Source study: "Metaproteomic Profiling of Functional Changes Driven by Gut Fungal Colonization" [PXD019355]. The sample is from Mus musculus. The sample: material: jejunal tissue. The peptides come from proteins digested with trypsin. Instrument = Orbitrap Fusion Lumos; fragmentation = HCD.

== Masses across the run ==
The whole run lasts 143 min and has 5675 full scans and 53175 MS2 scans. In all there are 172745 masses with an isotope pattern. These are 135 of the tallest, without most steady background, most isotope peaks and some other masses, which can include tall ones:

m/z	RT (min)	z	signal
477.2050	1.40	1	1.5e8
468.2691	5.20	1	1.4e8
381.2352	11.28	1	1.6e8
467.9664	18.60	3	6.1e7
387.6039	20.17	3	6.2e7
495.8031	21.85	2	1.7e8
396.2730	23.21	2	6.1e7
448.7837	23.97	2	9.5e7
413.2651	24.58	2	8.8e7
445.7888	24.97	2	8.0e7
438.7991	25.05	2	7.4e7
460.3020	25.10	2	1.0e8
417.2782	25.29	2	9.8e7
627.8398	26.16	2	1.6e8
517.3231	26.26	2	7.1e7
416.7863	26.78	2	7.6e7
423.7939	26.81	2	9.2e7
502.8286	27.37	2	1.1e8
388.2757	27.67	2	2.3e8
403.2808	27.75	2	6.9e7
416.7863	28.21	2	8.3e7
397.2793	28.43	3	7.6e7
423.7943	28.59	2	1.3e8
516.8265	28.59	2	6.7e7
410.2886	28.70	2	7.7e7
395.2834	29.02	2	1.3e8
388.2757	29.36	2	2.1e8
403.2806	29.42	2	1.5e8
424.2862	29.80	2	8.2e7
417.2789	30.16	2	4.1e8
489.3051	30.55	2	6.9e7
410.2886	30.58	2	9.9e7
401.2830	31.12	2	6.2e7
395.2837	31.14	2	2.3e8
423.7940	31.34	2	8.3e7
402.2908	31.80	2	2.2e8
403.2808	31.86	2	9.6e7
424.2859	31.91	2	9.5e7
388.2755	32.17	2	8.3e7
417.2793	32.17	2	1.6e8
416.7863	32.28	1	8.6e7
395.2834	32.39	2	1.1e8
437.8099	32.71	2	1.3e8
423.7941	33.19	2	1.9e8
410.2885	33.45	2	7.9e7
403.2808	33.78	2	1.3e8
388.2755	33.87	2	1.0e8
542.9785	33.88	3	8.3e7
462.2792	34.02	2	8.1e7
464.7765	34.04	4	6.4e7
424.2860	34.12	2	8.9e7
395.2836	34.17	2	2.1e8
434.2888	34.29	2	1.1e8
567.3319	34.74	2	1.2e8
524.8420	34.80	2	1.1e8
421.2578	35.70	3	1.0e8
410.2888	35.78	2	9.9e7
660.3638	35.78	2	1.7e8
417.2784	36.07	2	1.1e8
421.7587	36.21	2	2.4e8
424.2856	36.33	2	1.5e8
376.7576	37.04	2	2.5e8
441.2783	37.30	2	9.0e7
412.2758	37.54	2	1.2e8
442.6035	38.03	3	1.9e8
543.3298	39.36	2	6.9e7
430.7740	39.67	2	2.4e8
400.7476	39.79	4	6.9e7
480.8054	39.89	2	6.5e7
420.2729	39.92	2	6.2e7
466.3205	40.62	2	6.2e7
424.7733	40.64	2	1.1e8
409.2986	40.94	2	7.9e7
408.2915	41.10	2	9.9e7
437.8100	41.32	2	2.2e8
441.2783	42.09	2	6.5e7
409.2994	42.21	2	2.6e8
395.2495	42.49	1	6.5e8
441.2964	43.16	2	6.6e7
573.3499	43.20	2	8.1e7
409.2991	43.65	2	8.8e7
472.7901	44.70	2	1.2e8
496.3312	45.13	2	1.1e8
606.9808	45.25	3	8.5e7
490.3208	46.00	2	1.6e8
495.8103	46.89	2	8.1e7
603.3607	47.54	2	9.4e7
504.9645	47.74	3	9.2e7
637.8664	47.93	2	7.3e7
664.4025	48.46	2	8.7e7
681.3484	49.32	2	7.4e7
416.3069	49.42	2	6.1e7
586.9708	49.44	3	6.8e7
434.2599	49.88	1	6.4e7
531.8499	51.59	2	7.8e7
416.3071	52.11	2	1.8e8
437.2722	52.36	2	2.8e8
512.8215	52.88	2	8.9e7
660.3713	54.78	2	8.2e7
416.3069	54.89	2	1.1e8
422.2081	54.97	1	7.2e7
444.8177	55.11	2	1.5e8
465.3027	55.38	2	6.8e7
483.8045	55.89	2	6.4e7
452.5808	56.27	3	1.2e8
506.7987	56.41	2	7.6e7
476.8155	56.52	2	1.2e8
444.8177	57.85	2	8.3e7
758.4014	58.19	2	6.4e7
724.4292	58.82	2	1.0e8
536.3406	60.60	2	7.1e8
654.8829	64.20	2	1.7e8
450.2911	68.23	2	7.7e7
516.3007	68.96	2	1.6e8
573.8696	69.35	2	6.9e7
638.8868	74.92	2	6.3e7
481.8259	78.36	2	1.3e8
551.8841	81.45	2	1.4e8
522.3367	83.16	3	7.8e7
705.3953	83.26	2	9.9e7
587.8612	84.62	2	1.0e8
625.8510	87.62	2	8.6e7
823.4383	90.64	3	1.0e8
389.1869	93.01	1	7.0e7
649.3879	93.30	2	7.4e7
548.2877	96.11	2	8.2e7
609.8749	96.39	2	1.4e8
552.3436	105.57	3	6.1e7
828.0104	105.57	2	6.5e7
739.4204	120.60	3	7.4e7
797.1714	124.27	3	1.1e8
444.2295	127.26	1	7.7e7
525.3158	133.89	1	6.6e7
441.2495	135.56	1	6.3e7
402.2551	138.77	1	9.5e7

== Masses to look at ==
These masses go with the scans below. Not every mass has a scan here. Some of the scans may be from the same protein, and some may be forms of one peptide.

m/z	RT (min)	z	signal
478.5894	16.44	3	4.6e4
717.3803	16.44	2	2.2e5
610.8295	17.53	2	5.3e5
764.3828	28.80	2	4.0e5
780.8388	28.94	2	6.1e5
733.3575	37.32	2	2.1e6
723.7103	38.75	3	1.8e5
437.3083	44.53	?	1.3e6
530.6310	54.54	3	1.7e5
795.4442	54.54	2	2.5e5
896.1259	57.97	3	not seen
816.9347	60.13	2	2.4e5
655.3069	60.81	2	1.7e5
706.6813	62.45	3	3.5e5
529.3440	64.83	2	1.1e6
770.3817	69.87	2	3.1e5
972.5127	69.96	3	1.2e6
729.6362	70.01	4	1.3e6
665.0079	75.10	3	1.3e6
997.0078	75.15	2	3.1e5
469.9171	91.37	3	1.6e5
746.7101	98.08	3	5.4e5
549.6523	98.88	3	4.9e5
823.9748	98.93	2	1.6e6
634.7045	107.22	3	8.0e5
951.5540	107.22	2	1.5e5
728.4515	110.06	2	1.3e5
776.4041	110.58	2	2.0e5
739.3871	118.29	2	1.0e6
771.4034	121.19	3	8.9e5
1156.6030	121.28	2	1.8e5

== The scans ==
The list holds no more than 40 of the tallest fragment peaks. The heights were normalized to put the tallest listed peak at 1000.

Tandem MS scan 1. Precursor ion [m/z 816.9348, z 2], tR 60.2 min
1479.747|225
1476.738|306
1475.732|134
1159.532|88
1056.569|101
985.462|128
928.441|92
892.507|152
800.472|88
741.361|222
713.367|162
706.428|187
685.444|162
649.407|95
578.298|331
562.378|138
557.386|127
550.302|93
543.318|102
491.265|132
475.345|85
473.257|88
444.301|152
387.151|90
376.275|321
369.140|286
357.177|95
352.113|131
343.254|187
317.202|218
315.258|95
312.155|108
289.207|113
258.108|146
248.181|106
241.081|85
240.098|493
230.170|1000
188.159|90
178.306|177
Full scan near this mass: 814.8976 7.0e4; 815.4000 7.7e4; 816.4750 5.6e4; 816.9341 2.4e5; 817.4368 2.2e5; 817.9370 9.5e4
Assigned peaks: 376.275 y1 +K(+229.16), 475.345 y2 +V, 562.378 y3 +S, 649.407 y4 +S, 706.428 y5 +G, 892.507 y6 +W, 317.202 b1 +(+229.16)-S, 491.265 b3 +SS, 578.298 b4 +S, 741.361 b5 +Y, 473.257 b3-H2O, 289.207 a1, 550.302 a4, 713.367 a5, 230.170 intact tag
Interpretation: (+229.16)-SSSSYWGSSVK(+229.16) [99%]
Protein: Chymotrypsin-like elastase family member 1 (Cela1, Q91X79)

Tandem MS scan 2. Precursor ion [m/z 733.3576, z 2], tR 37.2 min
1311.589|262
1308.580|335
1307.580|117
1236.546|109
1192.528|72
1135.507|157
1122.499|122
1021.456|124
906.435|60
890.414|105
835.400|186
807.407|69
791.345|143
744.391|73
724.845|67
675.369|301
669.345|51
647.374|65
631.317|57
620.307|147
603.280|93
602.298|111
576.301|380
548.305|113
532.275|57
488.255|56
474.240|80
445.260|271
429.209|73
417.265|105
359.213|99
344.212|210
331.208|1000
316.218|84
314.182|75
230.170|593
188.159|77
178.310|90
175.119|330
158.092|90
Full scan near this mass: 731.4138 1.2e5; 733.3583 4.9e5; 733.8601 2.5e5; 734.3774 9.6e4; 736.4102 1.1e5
Assigned peaks: 175.119 y1 +R, 331.208 y3 +GV, 631.317 y7, 791.345 y8 +C(+57.02), 890.414 y9 +V, 1021.456 y10 +M, 1122.499 y11 +T, 344.212 b1 +(+229.16)-N, 445.260 b2 +T, 576.301 b3 +M, 675.369 b4 +V, 835.400 b5 +C(+57.02), 906.435 b6 +A, 1135.507 b9 +GGD, 1192.528 b10 +G, 158.092 y1-NH3, 314.182 y3-NH3, 429.209 y4-NH3, 316.218 a1, 417.265 a2, 548.305 a3, 647.374 a4, 807.407 a5, 724.845 parent-NH3++, 230.170 intact tag
Interpretation: (+229.16)-NTMVC(+57.02)AGGDGVR [99%]
Protein: Chymotrypsin-like elastase family member 1 (Cela1, Q91X79)

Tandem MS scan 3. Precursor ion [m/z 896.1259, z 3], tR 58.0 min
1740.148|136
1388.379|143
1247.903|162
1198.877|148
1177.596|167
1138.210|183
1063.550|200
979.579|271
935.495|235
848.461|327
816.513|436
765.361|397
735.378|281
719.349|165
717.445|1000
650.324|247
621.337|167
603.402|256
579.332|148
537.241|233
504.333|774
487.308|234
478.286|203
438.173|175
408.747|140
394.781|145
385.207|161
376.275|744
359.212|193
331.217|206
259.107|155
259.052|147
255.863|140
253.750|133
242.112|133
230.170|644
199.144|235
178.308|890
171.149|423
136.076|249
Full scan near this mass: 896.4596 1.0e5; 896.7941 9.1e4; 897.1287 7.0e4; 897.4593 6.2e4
Assigned peaks: 376.275 y1 +K(+229.16), 504.333 y2 +Q, 603.402 y3 +V, 717.445 y4 +N, 816.513 y5 +V, 979.579 y6 +Y, 199.144 b2 +VV, 621.337 b6, 735.378 b7 +N, 848.461 b8 +L, 935.495 b9 +S, 1063.550 b10 +Q, 1177.596 b11 +N, 487.308 y2-NH3, 171.149 a2, 385.207 int VVGE, 438.173 int GEHN, 136.076 immonium Y, 230.170 intact tag
Interpretation: VVVGEHNLSQNDGTEQYVNVQK(+229.16) [99%]
Protein: Chymotrypsin-like elastase family member 1 (Cela1, Q91X79)

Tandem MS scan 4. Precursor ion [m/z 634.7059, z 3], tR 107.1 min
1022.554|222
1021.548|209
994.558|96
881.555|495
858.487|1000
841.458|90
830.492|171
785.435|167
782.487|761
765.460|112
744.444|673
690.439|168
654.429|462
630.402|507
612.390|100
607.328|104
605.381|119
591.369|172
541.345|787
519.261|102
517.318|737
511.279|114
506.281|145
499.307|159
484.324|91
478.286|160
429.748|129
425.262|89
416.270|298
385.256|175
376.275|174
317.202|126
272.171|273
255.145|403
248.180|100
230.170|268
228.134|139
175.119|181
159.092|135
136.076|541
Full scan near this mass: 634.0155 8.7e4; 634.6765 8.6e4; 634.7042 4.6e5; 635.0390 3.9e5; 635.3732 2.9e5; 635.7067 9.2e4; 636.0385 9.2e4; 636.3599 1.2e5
Assigned peaks: 175.119 y1 +R, 272.171 y2 +P, 385.256 y3 +L, 484.324 y4 +V, 541.345 y5 +G, 654.429 y6 +L, 782.487 y7 +Q, 881.555 y8 +V, 317.202 b1 +(+229.16)-S, 416.270 b2 +V, 517.318 b3 +T, 630.402 b4 +L, 744.444 b5 +N, 858.487 b6 +N, 1021.548 b7 +Y, 255.145 y2-NH3, 765.460 y7-NH3, 499.307 b3-H2O, 612.390 b4-H2O, 841.458 b6-NH3, 830.492 a6, 228.134 int LN, 136.076 immonium Y, 230.170 intact tag, 1022.554 b7 isotope
Interpretation: (+229.16)-SVTLNNYVQLGVLPR [99%]
Protein: Chymotrypsin-like elastase family member 1 (Cela1, Q91X79)

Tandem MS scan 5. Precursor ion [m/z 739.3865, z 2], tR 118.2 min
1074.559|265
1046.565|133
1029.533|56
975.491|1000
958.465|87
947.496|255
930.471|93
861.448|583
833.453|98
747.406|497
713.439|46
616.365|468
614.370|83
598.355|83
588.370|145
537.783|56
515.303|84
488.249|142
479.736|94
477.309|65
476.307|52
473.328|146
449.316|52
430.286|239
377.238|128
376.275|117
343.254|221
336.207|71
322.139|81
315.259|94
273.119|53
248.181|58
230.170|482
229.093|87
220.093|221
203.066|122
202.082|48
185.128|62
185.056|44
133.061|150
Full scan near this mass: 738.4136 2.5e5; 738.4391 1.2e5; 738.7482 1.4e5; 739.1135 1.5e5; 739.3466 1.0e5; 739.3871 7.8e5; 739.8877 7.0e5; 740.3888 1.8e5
Assigned peaks: 133.061 y1 +N, 220.093 y2 +S, 343.254 b1 +(+229.16)-I, 430.286 b2 +S, 616.365 b3 +W, 747.406 b4 +M, 861.448 b5 +N, 975.491 b6 +N, 1074.559 b7 +V, 202.082 y2-H2O, 203.066 y2-NH3, 273.119 y3-H2O, 598.355 b3-H2O, 958.465 b6-NH3, 315.259 a1, 588.370 a3, 833.453 a5, 947.496 a6, 1046.565 a7, 185.128 int IA, 229.093 int NN, 230.170 intact tag
Interpretation: (+229.16)-ISWMNNVIASN [99%]
Protein: Chymotrypsin-like elastase family member 1 (Cela1, Q91X79)

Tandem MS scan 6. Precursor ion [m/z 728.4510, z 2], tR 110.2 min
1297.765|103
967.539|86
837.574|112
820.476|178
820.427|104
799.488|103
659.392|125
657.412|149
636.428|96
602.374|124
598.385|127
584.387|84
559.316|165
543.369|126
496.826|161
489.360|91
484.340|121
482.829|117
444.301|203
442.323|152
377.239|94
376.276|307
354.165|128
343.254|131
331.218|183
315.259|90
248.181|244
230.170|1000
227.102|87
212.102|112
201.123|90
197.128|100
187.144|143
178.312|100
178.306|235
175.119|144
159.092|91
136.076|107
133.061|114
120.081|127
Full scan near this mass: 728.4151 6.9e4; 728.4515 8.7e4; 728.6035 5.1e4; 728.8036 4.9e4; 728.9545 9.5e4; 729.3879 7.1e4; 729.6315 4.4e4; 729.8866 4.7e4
Assigned peaks: 376.276 y1 +K(+229.16), 489.360 y2 +L, 636.428 y3 +F, 799.488 y4 +Y, 331.218 b1 +(+229.16)-T, 444.301 b2 +L, 543.369 b3 +V, 657.412 b4 +N, 820.476 b5 +Y, 967.539 b6 +F, 120.081 immonium F, 136.076 immonium Y, 230.170 intact tag
Interpretation: (+229.16)-TLVNYFLK(+229.16) [99%]
Protein: Lysosomal alpha-mannosidase (Man2b1, O09159)

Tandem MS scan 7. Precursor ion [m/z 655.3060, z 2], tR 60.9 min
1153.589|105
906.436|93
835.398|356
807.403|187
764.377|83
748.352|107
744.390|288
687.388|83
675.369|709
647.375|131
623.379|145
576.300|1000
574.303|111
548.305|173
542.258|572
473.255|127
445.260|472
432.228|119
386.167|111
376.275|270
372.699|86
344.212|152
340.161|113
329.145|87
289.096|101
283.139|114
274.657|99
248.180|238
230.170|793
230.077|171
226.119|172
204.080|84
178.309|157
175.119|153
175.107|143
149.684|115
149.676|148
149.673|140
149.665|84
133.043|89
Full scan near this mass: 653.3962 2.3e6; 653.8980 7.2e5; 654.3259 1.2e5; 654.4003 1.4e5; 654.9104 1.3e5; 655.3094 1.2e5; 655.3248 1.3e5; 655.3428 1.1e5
Against scan 2, the neutral mass is about 156.10 Da lighter. Recurring here: that scan's b1, b2, b3, b4, b5 and b6. Shifted by that mass: scan 2's y3 to 175.107 (y2 here).
Assigned peaks: 175.107 y2 +GV, 344.212 b1 +(+229.16)-N, 445.260 b2 +T, 576.300 b3 +M, 675.369 b4 +V, 835.398 b5 +C(+57.02), 906.436 b6 +A, 329.145 y4-H2O, 386.167 y5-H2O, 548.305 a3, 647.375 a4, 807.403 a5, 230.077 int GGD, 289.096 int C(+57.02)AG, 133.043 immonium C(cam), 230.170 intact tag
Interpretation: (+229.16)-NTMVC(+57.02)AGGDGV [99%]
Protein: Chymotrypsin-like elastase family member 1 (Cela1, Q91X79)

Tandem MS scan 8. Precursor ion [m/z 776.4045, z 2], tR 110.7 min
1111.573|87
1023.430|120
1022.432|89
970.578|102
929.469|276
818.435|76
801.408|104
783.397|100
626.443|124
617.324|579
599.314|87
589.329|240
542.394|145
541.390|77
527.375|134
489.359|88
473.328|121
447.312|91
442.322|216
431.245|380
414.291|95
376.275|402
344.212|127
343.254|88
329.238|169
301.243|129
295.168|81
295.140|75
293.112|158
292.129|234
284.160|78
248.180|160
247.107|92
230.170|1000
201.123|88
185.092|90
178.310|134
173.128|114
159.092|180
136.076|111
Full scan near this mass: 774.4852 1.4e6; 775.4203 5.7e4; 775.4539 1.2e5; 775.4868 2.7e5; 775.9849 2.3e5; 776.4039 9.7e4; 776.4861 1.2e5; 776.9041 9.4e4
Assigned peaks: 344.212 b1 +(+229.16)-N, 431.245 b2 +S, 617.324 b3 +W, 801.408 b5 +PS, 929.469 b6 +Q, 292.129 y2-H2O, 293.112 y2-NH3, 599.314 b3-H2O, 783.397 b5-H2O, 1111.573 b8-H2O, 589.329 a3, 136.076 immonium Y, 159.092 immonium W, 230.170 intact tag
Interpretation: (+229.16)-NSWPSQISLQY [99%]
Protein: Chymotrypsin-like elastase family member 1 (Cela1, Q91X79)

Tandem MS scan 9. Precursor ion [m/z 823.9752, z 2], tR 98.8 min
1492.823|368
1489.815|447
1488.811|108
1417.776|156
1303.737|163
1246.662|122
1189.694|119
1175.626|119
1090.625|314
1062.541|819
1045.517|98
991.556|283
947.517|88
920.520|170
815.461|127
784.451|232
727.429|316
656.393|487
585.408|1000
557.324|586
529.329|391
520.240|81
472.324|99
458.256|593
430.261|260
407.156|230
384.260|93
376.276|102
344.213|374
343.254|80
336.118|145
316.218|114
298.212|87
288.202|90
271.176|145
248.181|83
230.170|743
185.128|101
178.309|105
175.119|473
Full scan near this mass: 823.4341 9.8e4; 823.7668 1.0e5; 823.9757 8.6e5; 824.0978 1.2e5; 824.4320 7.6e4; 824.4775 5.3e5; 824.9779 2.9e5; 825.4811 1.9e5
Assigned peaks: 175.119 y1 +R, 288.202 y2 +L, 472.324 y4 +AL, 585.408 y5 +I, 920.520 y8 +GYD, 991.556 y9 +A, 1090.625 y10 +V, 1189.694 y11 +V, 1303.737 y12 +N, 344.213 b1 +(+229.16)-N, 458.256 b2 +N, 557.324 b3 +V, 656.393 b4 +V, 727.429 b5 +A, 784.451 b6 +G, 947.517 b7 +Y, 1062.541 b8 +D, 1175.626 b9 +I, 1246.662 b10 +A, 271.176 y2-NH3, 384.260 y3-NH3, 1045.517 b8-NH3, 316.218 a1, 430.261 a2, 529.329 a3, 815.461 parent-NH3++, 185.128 int IA, 298.212 int IAL, 336.118 int GYD, 407.156 int AGYD, 230.170 intact tag
Interpretation: (+229.16)-NNVVAGYDIALLR [99%]
Protein: Chymotrypsin-like elastase family member 1 (Cela1, Q91X79)

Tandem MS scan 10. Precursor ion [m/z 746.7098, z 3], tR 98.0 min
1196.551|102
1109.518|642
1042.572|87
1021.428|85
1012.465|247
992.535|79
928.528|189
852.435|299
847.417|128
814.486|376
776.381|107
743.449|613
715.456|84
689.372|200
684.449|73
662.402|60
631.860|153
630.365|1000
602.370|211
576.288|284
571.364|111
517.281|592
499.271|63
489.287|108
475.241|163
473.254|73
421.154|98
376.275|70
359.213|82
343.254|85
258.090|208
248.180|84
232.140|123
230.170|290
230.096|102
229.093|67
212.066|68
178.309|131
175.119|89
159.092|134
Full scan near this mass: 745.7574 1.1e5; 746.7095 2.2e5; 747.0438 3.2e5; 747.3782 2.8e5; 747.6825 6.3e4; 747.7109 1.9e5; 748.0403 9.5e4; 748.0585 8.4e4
Assigned peaks: 175.119 y1 +R, 232.140 y2 +G, 475.241 y4 +GW, 576.288 y5 +T, 689.372 y6 +I, 852.435 y7 +Y, 1012.465 y8 +C(+57.02), 1109.518 y9 +P, 1196.551 y10 +S, 359.213 b1 +(+229.16)-E, 517.281 b3 +GT, 630.365 b4 +I, 743.449 b5 +L, 814.486 b6 +A, 928.528 b7 +N, 1042.572 b8 +N, 499.271 b3-H2O, 489.287 a3, 602.370 a4, 715.456 a5, 229.093 int NN, 230.096 int PC(+57.02)-CO, 258.090 int PC(+57.02), 421.154 int PC(+57.02)Y, 159.092 immonium W, 230.170 intact tag
Interpretation: (+229.16)-EGTILANNSPC(+57.02)YITGWGR [99%]
Protein: Chymotrypsin-like elastase family member 1 (Cela1, Q91X79)

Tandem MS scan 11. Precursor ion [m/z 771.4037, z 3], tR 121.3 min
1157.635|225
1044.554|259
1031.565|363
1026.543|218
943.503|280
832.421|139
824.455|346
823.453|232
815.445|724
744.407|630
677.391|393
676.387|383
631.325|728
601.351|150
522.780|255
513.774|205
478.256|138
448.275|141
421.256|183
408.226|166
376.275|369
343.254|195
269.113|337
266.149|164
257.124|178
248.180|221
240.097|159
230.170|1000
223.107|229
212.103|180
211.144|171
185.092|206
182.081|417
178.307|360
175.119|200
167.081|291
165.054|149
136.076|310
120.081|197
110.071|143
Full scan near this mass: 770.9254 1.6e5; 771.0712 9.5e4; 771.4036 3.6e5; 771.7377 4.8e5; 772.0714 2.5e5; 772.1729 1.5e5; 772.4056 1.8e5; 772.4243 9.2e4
Assigned peaks: 182.081 y1 +Y, 269.113 y2 +S, 631.325 b4, 744.407 b5 +L, 815.445 b6 +A, 943.503 b7 +Q, 1044.554 b8 +T, 1157.635 b9 +L, 1026.543 b8-H2O, 136.076 immonium Y, 230.170 intact tag
Interpretation: (+229.16)-TNGELAQTLQQAYLPSVSY [90%]
Protein: Chymotrypsin-like elastase family member 1 (Cela1, Q91X79)

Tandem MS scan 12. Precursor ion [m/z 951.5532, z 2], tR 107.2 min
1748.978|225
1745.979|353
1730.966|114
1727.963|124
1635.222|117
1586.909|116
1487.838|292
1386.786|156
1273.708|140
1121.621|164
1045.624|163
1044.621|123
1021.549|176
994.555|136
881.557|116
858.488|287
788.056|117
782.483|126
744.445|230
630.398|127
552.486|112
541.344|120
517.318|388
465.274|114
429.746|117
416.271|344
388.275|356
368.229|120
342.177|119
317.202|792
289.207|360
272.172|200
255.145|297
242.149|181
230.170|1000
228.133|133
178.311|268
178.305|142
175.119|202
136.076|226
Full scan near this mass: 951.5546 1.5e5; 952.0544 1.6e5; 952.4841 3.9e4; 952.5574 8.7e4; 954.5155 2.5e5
Same neutral mass as scan 4, at another charge and at about the same time. The peaks in common include scan 4's b5, b6, b7, y1, y2, y5, y7 and y8.
Assigned peaks: 175.119 y1 +R, 272.172 y2 +P, 541.344 y5 +GVL, 782.483 y7 +QL, 881.557 y8 +V, 1044.621 y9 +Y, 317.202 b1 +(+229.16)-S, 416.271 b2 +V, 517.318 b3 +T, 630.398 b4 +L, 744.445 b5 +N, 858.488 b6 +N, 1021.549 b7 +Y, 255.145 y2-NH3, 368.229 y3-NH3, 289.207 a1, 388.275 a2, 228.133 int LN, 242.149 int QL, 342.177 int LNN, 136.076 immonium Y, 230.170 intact tag
Interpretation: (+229.16)-SVTLNNYVQLGVLPR [99%]
Protein: Chymotrypsin-like elastase family member 1 (Cela1, Q91X79)

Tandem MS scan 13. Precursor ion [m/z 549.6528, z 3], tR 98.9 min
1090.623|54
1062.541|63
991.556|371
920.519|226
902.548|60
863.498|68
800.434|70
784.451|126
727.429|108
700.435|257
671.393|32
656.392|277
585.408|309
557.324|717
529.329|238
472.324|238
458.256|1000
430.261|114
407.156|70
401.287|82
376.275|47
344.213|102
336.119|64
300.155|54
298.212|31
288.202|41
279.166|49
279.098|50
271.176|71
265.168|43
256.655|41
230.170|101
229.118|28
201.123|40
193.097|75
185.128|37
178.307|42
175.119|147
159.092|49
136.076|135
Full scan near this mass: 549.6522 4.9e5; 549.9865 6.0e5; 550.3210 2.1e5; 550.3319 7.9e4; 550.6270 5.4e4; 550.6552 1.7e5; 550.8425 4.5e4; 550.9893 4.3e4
Same neutral mass as scan 9, in a different charge state and at about the same time. Shared peaks include that scan's b8, y1, y2, y4, y5, y8, y9 and y10.
Assigned peaks: 175.119 y1 +R, 288.202 y2 +L, 401.287 y3 +L, 472.324 y4 +A, 585.408 y5 +I, 700.435 y6 +D, 863.498 y7 +Y, 920.519 y8 +G, 991.556 y9 +A, 1090.623 y10 +V, 344.213 b1 +(+229.16)-N, 458.256 b2 +N, 557.324 b3 +V, 656.392 b4 +V, 727.429 b5 +A, 784.451 b6 +G, 1062.541 b8 +YD, 271.176 y2-NH3, 430.261 a2, 529.329 a3, 185.128 int IA, 201.123 int DI-CO, 229.118 int DI, 279.098 int YD, 298.212 int IAL, 300.155 int DIA, 336.119 int GYD, 407.156 int AGYD, 136.076 immonium Y, 230.170 intact tag
Interpretation: (+229.16)-NNVVAGYDIALLR [99%]
Protein: Chymotrypsin-like elastase family member 1 (Cela1, Q91X79)

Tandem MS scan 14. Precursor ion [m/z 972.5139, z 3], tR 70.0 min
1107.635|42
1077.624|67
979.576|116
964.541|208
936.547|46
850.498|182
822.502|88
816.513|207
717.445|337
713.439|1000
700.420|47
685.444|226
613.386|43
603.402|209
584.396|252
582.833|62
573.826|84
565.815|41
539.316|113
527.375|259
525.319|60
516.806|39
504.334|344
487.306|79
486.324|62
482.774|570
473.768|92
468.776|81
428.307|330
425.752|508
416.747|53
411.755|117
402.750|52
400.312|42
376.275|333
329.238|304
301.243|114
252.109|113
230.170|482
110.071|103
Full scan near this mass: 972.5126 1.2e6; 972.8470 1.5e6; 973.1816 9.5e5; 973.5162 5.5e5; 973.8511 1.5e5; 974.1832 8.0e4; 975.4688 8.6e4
Against scan 3, the neutral mass is about 229.16 Da heavier. The peaks in common include scan 3's y1, y2, y3, y4, y5 and y6. Moved by the same mass: scan 3's b2 to 428.307, b6 to 850.498, b7 to 964.541, b8 to 1077.624.
Assigned peaks: 376.275 y1 +K(+229.16), 504.334 y2 +Q, 603.402 y3 +V, 717.445 y4 +N, 816.513 y5 +V, 979.576 y6 +Y, 1107.635 y7 +Q, 329.238 b1 +(+229.16)-V, 428.307 b2 +V, 527.375 b3 +V, 584.396 b4 +G, 713.439 b5 +E, 850.498 b6 +H, 425.752 b6++, 964.541 b7 +N, 482.774 b7++, 1077.624 b8 +L, 539.316 b8++, 582.833 b9++ +S, 486.324 y2-H2O, 487.306 y2-NH3, 700.420 y4-NH3, 416.747 b6-H2O++, 473.768 b7-H2O++, 573.826 b9-H2O++, 301.243 a1, 400.312 a2, 685.444 a5, 822.502 a6, 936.547 a7, 252.109 int HN, 110.071 immonium H, 230.170 intact tag
Interpretation: (+229.16)-VVVGEHNLSQNDGTEQYVNVQK(+229.16) [99%]
Protein: Chymotrypsin-like elastase family member 1 (Cela1, Q91X79)

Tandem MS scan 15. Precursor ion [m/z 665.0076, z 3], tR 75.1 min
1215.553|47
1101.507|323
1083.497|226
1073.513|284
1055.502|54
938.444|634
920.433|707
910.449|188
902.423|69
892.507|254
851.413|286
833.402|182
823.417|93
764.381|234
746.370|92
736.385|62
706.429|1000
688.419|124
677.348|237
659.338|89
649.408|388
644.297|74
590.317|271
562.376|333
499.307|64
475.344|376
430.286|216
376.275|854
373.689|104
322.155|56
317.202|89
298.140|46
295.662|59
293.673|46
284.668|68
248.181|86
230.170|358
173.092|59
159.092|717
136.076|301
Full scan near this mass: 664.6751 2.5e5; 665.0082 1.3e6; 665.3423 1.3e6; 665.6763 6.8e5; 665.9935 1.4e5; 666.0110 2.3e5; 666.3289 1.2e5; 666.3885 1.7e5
Against scan 1, the neutral mass is about 360.15 Da heavier. The peaks in common include scan 1's b1, y1, y2, y3, y4, y5 and y6. Moved by the same mass: that scan's b3 to 851.413 (b6 here), b4 to 938.444 (b7 here), b5 to 1101.507 (b8 here).
Assigned peaks: 376.275 y1 +K(+229.16), 475.344 y2 +V, 562.376 y3 +S, 649.408 y4 +S, 706.429 y5 +G, 892.507 y6 +W, 317.202 b1 +(+229.16)-S, 430.286 b2 +I, 590.317 b3 +C(+57.02), 677.348 b4 +S, 764.381 b5 +S, 851.413 b6 +S, 938.444 b7 +S, 1101.507 b8 +Y, 688.419 y5-H2O, 746.370 b5-H2O, 833.402 b6-H2O, 920.433 b7-H2O, 1083.497 b8-H2O, 736.385 a5, 823.417 a6, 910.449 a7, 1073.513 a8, 659.338 parent-NH3+++, 136.076 immonium Y, 159.092 immonium W, 230.170 intact tag
Interpretation: (+229.16)-SIC(+57.02)SSSSYWGSSVK(+229.16) [99%]
Protein: Chymotrypsin-like elastase family member 1 (Cela1, Q91X79)

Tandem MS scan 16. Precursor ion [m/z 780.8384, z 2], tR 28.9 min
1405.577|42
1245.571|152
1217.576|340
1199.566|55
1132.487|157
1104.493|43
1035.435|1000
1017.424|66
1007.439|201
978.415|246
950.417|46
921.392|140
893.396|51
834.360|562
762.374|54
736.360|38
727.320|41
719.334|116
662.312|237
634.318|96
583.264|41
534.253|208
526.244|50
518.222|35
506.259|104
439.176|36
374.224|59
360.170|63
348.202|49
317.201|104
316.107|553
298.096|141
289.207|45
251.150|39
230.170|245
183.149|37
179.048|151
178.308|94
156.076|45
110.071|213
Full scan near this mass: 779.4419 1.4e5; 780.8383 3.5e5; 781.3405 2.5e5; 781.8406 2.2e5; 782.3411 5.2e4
Assigned peaks: 179.048 y1 +C(+57.02), 316.107 y2 +H, 526.244 y4 +PL, 583.264 y5 +G, 727.320 y7 +SG, 317.201 b1 +(+229.16)-S, 374.224 b2 +G, 534.253 b3 +C(+57.02), 662.312 b4 +Q, 719.334 b5 +G, 834.360 b6 +D, 921.392 b7 +S, 978.415 b8 +G, 1035.435 b9 +G, 1132.487 b10 +P, 1245.571 b11 +L, 298.096 y2-H2O, 1017.424 b9-H2O, 289.207 a1, 506.259 a3, 634.318 a4, 893.396 a7, 950.417 a8, 1007.439 a9, 1104.493 a10, 1217.576 a11, 251.150 int LH, 348.202 int PLH, 110.071 immonium H, 230.170 intact tag
Interpretation: (+229.16)-SGC(+57.02)QGDSGGPLHC(+57.02) [99%]
Protein: Chymotrypsin-like elastase family member 1 (Cela1, Q91X79)

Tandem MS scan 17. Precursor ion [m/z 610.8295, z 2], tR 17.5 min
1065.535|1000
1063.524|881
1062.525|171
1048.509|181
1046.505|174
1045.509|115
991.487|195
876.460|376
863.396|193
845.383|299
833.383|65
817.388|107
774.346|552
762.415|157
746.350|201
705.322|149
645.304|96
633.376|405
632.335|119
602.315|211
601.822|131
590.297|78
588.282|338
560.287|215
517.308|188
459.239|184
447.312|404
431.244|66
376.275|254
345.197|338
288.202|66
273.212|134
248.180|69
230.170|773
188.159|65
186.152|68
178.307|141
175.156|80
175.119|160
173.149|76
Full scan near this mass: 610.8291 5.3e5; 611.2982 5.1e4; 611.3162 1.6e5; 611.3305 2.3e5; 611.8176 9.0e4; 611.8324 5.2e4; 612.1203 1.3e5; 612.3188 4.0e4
Assigned peaks: 376.275 y1 +K(+229.16), 447.312 y2 +A, 633.376 y4 +GE, 762.415 y5 +E, 876.460 y6 +N, 345.197 b1 +(+229.16)-D, 459.239 b2 +N, 588.282 b3 +E, 645.304 b4 +G, 774.346 b5 +E, 845.383 b6 +A, 431.244 a2, 560.287 a3, 746.350 a5, 817.388 a6, 601.822 parent-H2O++, 602.315 parent-NH3++, 230.170 intact tag
Interpretation: (+229.16)-DNEGEAK(+229.16) [99%]
Protein: Cell growth regulator with EF hand domain protein 1 (Cgref1, Q8R1U2)

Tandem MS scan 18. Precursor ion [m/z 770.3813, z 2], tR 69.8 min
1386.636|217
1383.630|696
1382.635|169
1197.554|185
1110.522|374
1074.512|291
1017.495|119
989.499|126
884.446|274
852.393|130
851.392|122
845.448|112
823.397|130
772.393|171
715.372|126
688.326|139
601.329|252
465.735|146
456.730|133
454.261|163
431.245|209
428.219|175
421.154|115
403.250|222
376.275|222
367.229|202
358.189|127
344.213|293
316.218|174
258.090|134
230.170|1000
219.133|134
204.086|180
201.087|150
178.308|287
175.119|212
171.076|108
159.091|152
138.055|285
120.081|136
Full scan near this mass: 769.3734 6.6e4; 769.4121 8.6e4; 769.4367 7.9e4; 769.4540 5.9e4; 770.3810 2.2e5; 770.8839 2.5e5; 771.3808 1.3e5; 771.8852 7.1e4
Assigned peaks: 175.119 y1 +R, 344.213 b1 +(+229.16)-N, 431.245 b2 +S, 688.326 b4 +PC(+57.02), 851.392 b5 +Y, 316.218 a1, 403.250 a2, 823.397 a5, 159.091 immonium W, 230.170 intact tag, 852.393 b5 isotope
Interpretation: (+229.16)-NSPC(+57.02)YITGWGR [80%]
Protein: Chymotrypsin-like elastase family member 1 (Cela1, Q91X79), if the peptide is right

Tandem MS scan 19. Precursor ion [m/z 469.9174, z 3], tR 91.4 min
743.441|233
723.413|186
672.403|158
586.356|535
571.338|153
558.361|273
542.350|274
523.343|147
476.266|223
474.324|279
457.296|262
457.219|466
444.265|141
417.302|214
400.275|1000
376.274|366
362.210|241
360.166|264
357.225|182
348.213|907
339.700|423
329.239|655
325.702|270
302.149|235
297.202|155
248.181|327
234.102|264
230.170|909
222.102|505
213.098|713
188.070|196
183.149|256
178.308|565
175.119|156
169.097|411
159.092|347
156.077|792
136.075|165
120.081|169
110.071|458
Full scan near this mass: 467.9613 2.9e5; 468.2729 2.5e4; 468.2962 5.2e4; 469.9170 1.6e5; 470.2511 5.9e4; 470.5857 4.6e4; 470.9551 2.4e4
Assigned peaks: 156.077 y1 +H, 213.098 y2 +G, 360.166 y3 +F, 457.219 y4 +P, 329.239 b1 +(+229.16)-V, 400.275 b2 +A, 586.356 b3 +W, 723.413 b4 +H, 362.210 b4++, 476.266 b6++ +ID, 558.361 a3, 302.149 int PFG, 110.071 immonium H, 120.081 immonium F, 159.092 immonium W, 230.170 intact tag
Interpretation: (+229.16)-VAWHIDPFGH [99%]
Protein: Lysosomal alpha-mannosidase (Man2b1, O09159)

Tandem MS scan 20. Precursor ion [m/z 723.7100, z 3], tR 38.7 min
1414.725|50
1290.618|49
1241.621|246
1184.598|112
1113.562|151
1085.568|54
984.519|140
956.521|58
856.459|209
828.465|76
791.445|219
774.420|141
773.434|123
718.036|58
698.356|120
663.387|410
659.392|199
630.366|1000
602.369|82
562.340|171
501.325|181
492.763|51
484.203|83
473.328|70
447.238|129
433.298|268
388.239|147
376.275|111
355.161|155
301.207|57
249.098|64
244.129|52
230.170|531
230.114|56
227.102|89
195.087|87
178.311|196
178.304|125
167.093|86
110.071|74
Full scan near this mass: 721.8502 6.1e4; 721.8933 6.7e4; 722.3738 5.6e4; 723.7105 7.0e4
Assigned peaks: 376.275 y1 +K(+229.16), 433.298 y2 +G, 562.340 y3 +E, 663.387 y4 +T, 791.445 y5 +Q, 301.207 b1 +(+229.16)-A, 388.239 b2 +S, 501.325 b3 +L, 630.366 b4 +E, 856.459 b6 +PE, 984.519 b7 +Q, 1113.562 b8 +E, 1184.598 b9 +A, 1241.621 b10 +G, 773.434 y5-H2O, 774.420 y5-NH3, 473.328 a3, 602.369 a4, 828.465 a6, 956.521 a7, 1085.568 a8, 718.036 parent-NH3+++, 167.093 int GH-CO, 195.087 int GH, 227.102 int EP, 230.114 int QT, 355.161 int PEQ, 484.203 int EPEQ, 110.071 immonium H, 230.170 intact tag
Interpretation: (+229.16)-ASLEPEQEAGHQTEGK(+229.16) [99%]
Protein: Cell growth regulator with EF hand domain protein 1 (Cgref1, Q8R1U2)

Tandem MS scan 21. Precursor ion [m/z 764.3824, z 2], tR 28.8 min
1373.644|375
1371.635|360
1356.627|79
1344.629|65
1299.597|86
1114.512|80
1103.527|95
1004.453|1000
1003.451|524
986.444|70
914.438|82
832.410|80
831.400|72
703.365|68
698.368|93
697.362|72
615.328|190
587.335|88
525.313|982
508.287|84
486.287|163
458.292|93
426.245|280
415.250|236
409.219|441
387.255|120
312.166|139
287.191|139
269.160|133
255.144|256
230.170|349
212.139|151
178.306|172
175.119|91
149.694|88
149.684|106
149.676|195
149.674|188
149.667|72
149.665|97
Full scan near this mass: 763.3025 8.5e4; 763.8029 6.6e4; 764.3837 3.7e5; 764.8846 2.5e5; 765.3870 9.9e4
Assigned peaks: 175.119 y1 +R, 426.245 y4 +PGP, 525.313 y5 +V, 697.362 y7 +GD, 287.191 b1 +(+229.16)-G, 415.250 b2 +Q, 486.287 b3 +A, 615.328 b4 +E, 831.400 b6 +SE, 1003.451 b8 +GD, 255.144 y2-NH3, 312.166 y3-NH3, 409.219 y4-NH3, 508.287 y5-NH3, 387.255 a2, 458.292 a3, 587.335 a4, 230.170 intact tag
Interpretation: (+229.16)-GQAESEGDVPGPR [99%]
Protein: Cell growth regulator with EF hand domain protein 1 (Cgref1, Q8R1U2)

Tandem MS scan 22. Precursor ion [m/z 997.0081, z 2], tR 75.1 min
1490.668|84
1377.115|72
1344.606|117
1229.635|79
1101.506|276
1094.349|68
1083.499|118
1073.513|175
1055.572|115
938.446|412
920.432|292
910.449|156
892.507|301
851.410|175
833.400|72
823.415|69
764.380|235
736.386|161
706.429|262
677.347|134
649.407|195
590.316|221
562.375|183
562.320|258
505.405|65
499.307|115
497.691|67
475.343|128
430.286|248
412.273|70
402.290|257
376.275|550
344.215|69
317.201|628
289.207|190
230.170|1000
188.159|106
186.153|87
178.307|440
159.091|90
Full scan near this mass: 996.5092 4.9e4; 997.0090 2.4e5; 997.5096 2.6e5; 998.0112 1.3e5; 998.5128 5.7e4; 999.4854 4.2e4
Same neutral mass as scan 15, at another charge and at about the same time. Recurring here: scan 15's b7, b8, y1, y2, y3, y4, y5 and y6.
Assigned peaks: 376.275 y1 +K(+229.16), 475.343 y2 +V, 562.375 y3 +S, 649.407 y4 +S, 706.429 y5 +G, 892.507 y6 +W, 1055.572 y7 +Y, 1229.635 y9 +SS, 317.201 b1 +(+229.16)-S, 430.286 b2 +I, 590.316 b3 +C(+57.02), 677.347 b4 +S, 764.380 b5 +S, 851.410 b6 +S, 938.446 b7 +S, 1101.506 b8 +Y, 1344.606 b10 +WG, 412.273 b2-H2O, 833.400 b6-H2O, 920.432 b7-H2O, 1083.499 b8-H2O, 289.207 a1, 402.290 a2, 562.320 a3, 736.386 a5, 823.415 a6, 910.449 a7, 1073.513 a8, 159.091 immonium W, 230.170 intact tag
Interpretation: (+229.16)-SIC(+57.02)SSSSYWGSSVK(+229.16) [99%]
Protein: Chymotrypsin-like elastase family member 1 (Cela1, Q91X79)

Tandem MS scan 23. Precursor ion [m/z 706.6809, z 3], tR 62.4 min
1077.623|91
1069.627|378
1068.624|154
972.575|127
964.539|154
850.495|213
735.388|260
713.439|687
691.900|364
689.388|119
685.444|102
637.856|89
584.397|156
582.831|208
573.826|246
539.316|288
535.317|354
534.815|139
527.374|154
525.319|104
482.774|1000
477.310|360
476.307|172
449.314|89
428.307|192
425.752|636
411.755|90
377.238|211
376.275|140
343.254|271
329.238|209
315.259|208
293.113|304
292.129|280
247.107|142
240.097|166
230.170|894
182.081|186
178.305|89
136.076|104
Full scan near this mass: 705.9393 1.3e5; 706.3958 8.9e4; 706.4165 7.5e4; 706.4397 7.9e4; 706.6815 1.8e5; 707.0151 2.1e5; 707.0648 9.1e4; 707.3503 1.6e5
Relative to scan 14, the neutral mass is about 797.50 Da lighter. The peaks in common include scan 14's b5, b6, b6++, b7, b7++, b8, b8++ and b9++. Shifted by that mass: that scan's y6 to 182.081 (y1 here).
Assigned peaks: 182.081 y1 +Y, 329.238 b1 +(+229.16)-V, 428.307 b2 +V, 527.374 b3 +V, 584.397 b4 +G, 713.439 b5 +E, 850.495 b6 +H, 425.752 b6++, 964.539 b7 +N, 482.774 b7++, 1077.623 b8 +L, 539.316 b8++, 582.831 b9++ +S, 292.129 y2-H2O, 293.113 y2-NH3, 573.826 b9-H2O++, 637.856 b10-H2O++, 685.444 a5, 136.076 immonium Y, 230.170 intact tag
Interpretation: (+229.16)-VVVGEHNLSQNDGTEQY [99%]
Protein: Chymotrypsin-like elastase family member 1 (Cela1, Q91X79)

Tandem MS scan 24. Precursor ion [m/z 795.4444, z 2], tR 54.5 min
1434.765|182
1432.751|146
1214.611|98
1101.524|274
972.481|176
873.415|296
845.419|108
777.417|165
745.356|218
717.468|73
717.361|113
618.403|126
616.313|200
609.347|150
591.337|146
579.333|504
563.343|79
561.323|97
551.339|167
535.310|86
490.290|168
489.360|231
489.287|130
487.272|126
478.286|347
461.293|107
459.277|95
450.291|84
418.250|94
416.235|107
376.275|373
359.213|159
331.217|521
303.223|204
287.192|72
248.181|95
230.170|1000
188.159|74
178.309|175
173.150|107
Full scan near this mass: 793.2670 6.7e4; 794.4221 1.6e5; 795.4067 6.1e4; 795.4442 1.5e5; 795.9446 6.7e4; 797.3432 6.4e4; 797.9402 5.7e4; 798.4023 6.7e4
Assigned peaks: 376.275 y1 +K(+229.16), 489.360 y2 +I, 618.403 y3 +E, 717.468 y4 +V, 359.213 b1 +(+229.16)-E, 416.235 b2 +G, 487.272 b3 +A, 616.313 b4 +E, 745.356 b5 +E, 873.415 b6 +Q, 972.481 b7 +V, 1101.524 b8 +E, 1214.611 b9 +I, 331.217 a1, 459.277 a3, 717.361 a5, 845.419 a6, 230.170 intact tag
Interpretation: (+229.16)-EGAEEQVEIK(+229.16) [99%]
Protein: Cell growth regulator with EF hand domain protein 1 (Cgref1, Q8R1U2)

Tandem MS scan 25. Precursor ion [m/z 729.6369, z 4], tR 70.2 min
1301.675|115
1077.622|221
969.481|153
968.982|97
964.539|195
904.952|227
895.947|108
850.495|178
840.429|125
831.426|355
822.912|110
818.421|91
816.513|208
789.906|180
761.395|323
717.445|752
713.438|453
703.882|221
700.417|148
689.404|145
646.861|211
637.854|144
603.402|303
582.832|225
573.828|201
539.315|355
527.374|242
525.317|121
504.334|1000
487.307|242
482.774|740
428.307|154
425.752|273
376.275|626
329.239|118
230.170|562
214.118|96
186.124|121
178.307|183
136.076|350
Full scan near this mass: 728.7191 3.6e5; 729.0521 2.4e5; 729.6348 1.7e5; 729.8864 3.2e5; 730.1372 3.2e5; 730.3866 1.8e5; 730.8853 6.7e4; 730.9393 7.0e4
Same neutral mass as scan 14, in a different charge state and at about the same time. Recurring here: that scan's b8, b8++, b9++, y1, y2, y3, y4 and y5.
Assigned peaks: 376.275 y1 +K(+229.16), 504.334 y2 +Q, 603.402 y3 +V, 717.445 y4 +N, 816.513 y5 +V, 329.239 b1 +(+229.16)-V, 428.307 b2 +V, 527.374 b3 +V, 713.438 b5 +GE, 850.495 b6 +H, 425.752 b6++, 964.539 b7 +N, 482.774 b7++, 1077.622 b8 +L, 539.315 b8++, 582.832 b9++ +S, 646.861 b10++ +Q, 703.882 b11++ +N, 761.395 b12++ +D, 789.906 b13++ +G, 840.429 b14++ +T, 904.952 b15++ +E, 968.982 b16++ +Q, 487.307 y2-NH3, 700.417 y4-NH3, 573.828 b9-H2O++, 637.854 b10-H2O++, 831.426 b14-H2O++, 895.947 b15-H2O++, 186.124 int VN-CO, 214.118 int VN, 136.076 immonium Y, 230.170 intact tag, 969.481 b16++ isotope
Interpretation: (+229.16)-VVVGEHNLSQNDGTEQYVNVQK(+229.16) [99%]
Protein: Chymotrypsin-like elastase family member 1 (Cela1, Q91X79)

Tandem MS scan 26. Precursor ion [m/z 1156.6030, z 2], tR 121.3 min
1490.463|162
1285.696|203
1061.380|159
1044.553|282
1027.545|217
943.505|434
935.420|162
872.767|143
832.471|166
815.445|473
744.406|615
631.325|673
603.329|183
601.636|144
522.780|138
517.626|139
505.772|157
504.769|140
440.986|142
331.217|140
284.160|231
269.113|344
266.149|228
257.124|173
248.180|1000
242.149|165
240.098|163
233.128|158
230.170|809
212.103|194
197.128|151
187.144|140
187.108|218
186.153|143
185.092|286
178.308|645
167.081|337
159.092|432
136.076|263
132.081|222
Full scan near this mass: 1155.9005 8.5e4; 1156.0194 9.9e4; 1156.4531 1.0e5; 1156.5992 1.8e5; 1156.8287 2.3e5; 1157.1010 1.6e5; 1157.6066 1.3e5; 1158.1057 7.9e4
The same neutral mass as scan 11, in a different charge state and at about the same time. The peaks in common include that scan's b4, b5, b6, b7, b8 and y2.
Assigned peaks: 269.113 y2 +SY, 331.217 b1 +(+229.16)-T, 631.325 b4 +NGE, 744.406 b5 +L, 815.445 b6 +A, 943.505 b7 +Q, 1044.553 b8 +T, 1285.696 b10 +LQ, 603.329 a4, 266.149 int PSV-H2O, 284.160 int PSV, 136.076 immonium Y, 230.170 intact tag
Interpretation: (+229.16)-TNGELAQTLQQAYLPSVSY [90%]
Protein: Chymotrypsin-like elastase family member 1 (Cela1, Q91X79)

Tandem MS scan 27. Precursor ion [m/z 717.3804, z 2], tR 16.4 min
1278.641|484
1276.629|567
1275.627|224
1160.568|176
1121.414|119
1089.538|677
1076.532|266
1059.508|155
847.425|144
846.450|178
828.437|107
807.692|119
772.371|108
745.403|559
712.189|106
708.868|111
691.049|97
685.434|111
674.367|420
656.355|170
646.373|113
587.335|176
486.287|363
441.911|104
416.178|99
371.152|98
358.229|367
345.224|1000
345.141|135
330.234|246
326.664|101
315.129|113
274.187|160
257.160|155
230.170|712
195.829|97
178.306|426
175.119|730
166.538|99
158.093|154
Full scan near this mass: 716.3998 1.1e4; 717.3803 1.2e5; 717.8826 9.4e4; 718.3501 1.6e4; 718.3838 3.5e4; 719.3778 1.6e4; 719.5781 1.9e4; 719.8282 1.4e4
Assigned peaks: 175.119 y1 +R, 274.187 y2 +V, 345.224 y3 +A, 847.425 y8, 1076.532 y10 +QT, 358.229 b1 +(+229.16)-Q, 486.287 b2 +Q, 587.335 b3 +T, 674.367 b4 +S, 745.403 b5 +A, 846.450 b6 +T, 1089.538 b8 +QD, 1160.568 b9 +A, 158.093 y1-NH3, 257.160 y2-NH3, 1059.508 y10-NH3, 656.355 b4-H2O, 828.437 b6-H2O, 330.234 a1, 646.373 a4, 708.868 parent-NH3++, 315.129 int QDA, 345.141 int TQD, 416.178 int ATQD, 230.170 intact tag
Interpretation: (+229.16)-QQTSATQDAVR [99%]
Protein: Lysosomal alpha-mannosidase (Man2b1, O09159)

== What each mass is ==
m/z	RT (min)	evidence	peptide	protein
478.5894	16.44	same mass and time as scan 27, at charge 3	(+229.16)-QQTSATQDAVR	Man2b1
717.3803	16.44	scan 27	(+229.16)-QQTSATQDAVR	Man2b1
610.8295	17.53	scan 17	(+229.16)-DNEGEAK(+229.16)	Cgref1
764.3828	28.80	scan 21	(+229.16)-GQAESEGDVPGPR	Cgref1
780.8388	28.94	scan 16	(+229.16)-SGC(+57.02)QGDSGGPLHC(+57.02)	Cela1
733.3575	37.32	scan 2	(+229.16)-NTMVC(+57.02)AGGDGVR	Cela1
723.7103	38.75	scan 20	(+229.16)-ASLEPEQEAGHQTEGK(+229.16)	Cgref1
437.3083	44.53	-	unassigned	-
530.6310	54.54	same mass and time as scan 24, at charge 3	(+229.16)-EGAEEQVEIK(+229.16)	Cgref1
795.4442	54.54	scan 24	(+229.16)-EGAEEQVEIK(+229.16)	Cgref1
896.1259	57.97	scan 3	VVVGEHNLSQNDGTEQYVNVQK(+229.16)	Cela1
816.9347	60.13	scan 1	(+229.16)-SSSSYWGSSVK(+229.16)	Cela1
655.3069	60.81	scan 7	(+229.16)-NTMVC(+57.02)AGGDGV	Cela1
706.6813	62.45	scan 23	(+229.16)-VVVGEHNLSQNDGTEQY	Cela1
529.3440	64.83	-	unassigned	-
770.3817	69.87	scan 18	(+229.16)-NSPC(+57.02)YITGWGR (uncertain)	Cela1, if the peptide is right
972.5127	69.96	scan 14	(+229.16)-VVVGEHNLSQNDGTEQYVNVQK(+229.16)	Cela1
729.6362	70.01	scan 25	(+229.16)-VVVGEHNLSQNDGTEQYVNVQK(+229.16)	Cela1
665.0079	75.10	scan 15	(+229.16)-SIC(+57.02)SSSSYWGSSVK(+229.16)	Cela1
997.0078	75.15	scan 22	(+229.16)-SIC(+57.02)SSSSYWGSSVK(+229.16)	Cela1
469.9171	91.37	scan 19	(+229.16)-VAWHIDPFGH	Man2b1
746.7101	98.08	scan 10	(+229.16)-EGTILANNSPC(+57.02)YITGWGR	Cela1
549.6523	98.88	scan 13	(+229.16)-NNVVAGYDIALLR	Cela1
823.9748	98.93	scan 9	(+229.16)-NNVVAGYDIALLR	Cela1
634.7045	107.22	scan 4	(+229.16)-SVTLNNYVQLGVLPR	Cela1
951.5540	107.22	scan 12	(+229.16)-SVTLNNYVQLGVLPR	Cela1
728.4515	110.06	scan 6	(+229.16)-TLVNYFLK(+229.16)	Man2b1
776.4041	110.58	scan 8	(+229.16)-NSWPSQISLQY	Cela1
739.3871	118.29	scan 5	(+229.16)-ISWMNNVIASN	Cela1
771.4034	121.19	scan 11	(+229.16)-TNGELAQTLQQAYLPSVSY	Cela1
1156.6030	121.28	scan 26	(+229.16)-TNGELAQTLQQAYLPSVSY	Cela1

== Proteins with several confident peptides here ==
- Scans 1, 2, 3, 4, 5, 7, 8, 9, 10, 11, 12, 13, 14, 15, 16, 22, 23, 25 and 26: 13 peptides of Chymotrypsin-like elastase family member 1 (Cela1, Q91X79). These scans cover residues 36-46, 81-102, 112-124, 128-160, 163-220 and 256-266 of its 266 residues. Scan 18 may belong here too.
- Scans 6, 19 and 27: 3 peptides of Lysosomal alpha-mannosidase (Man2b1, O09159). These scans cover residues 130-140, 191-200 and 291-298 of its 1013 residues.
- Scans 17, 20, 21 and 24: 4 peptides of Cell growth regulator with EF hand domain protein 1 (Cgref1, Q8R1U2). These scans cover residues 197-212 and 224-253 of its 281 residues.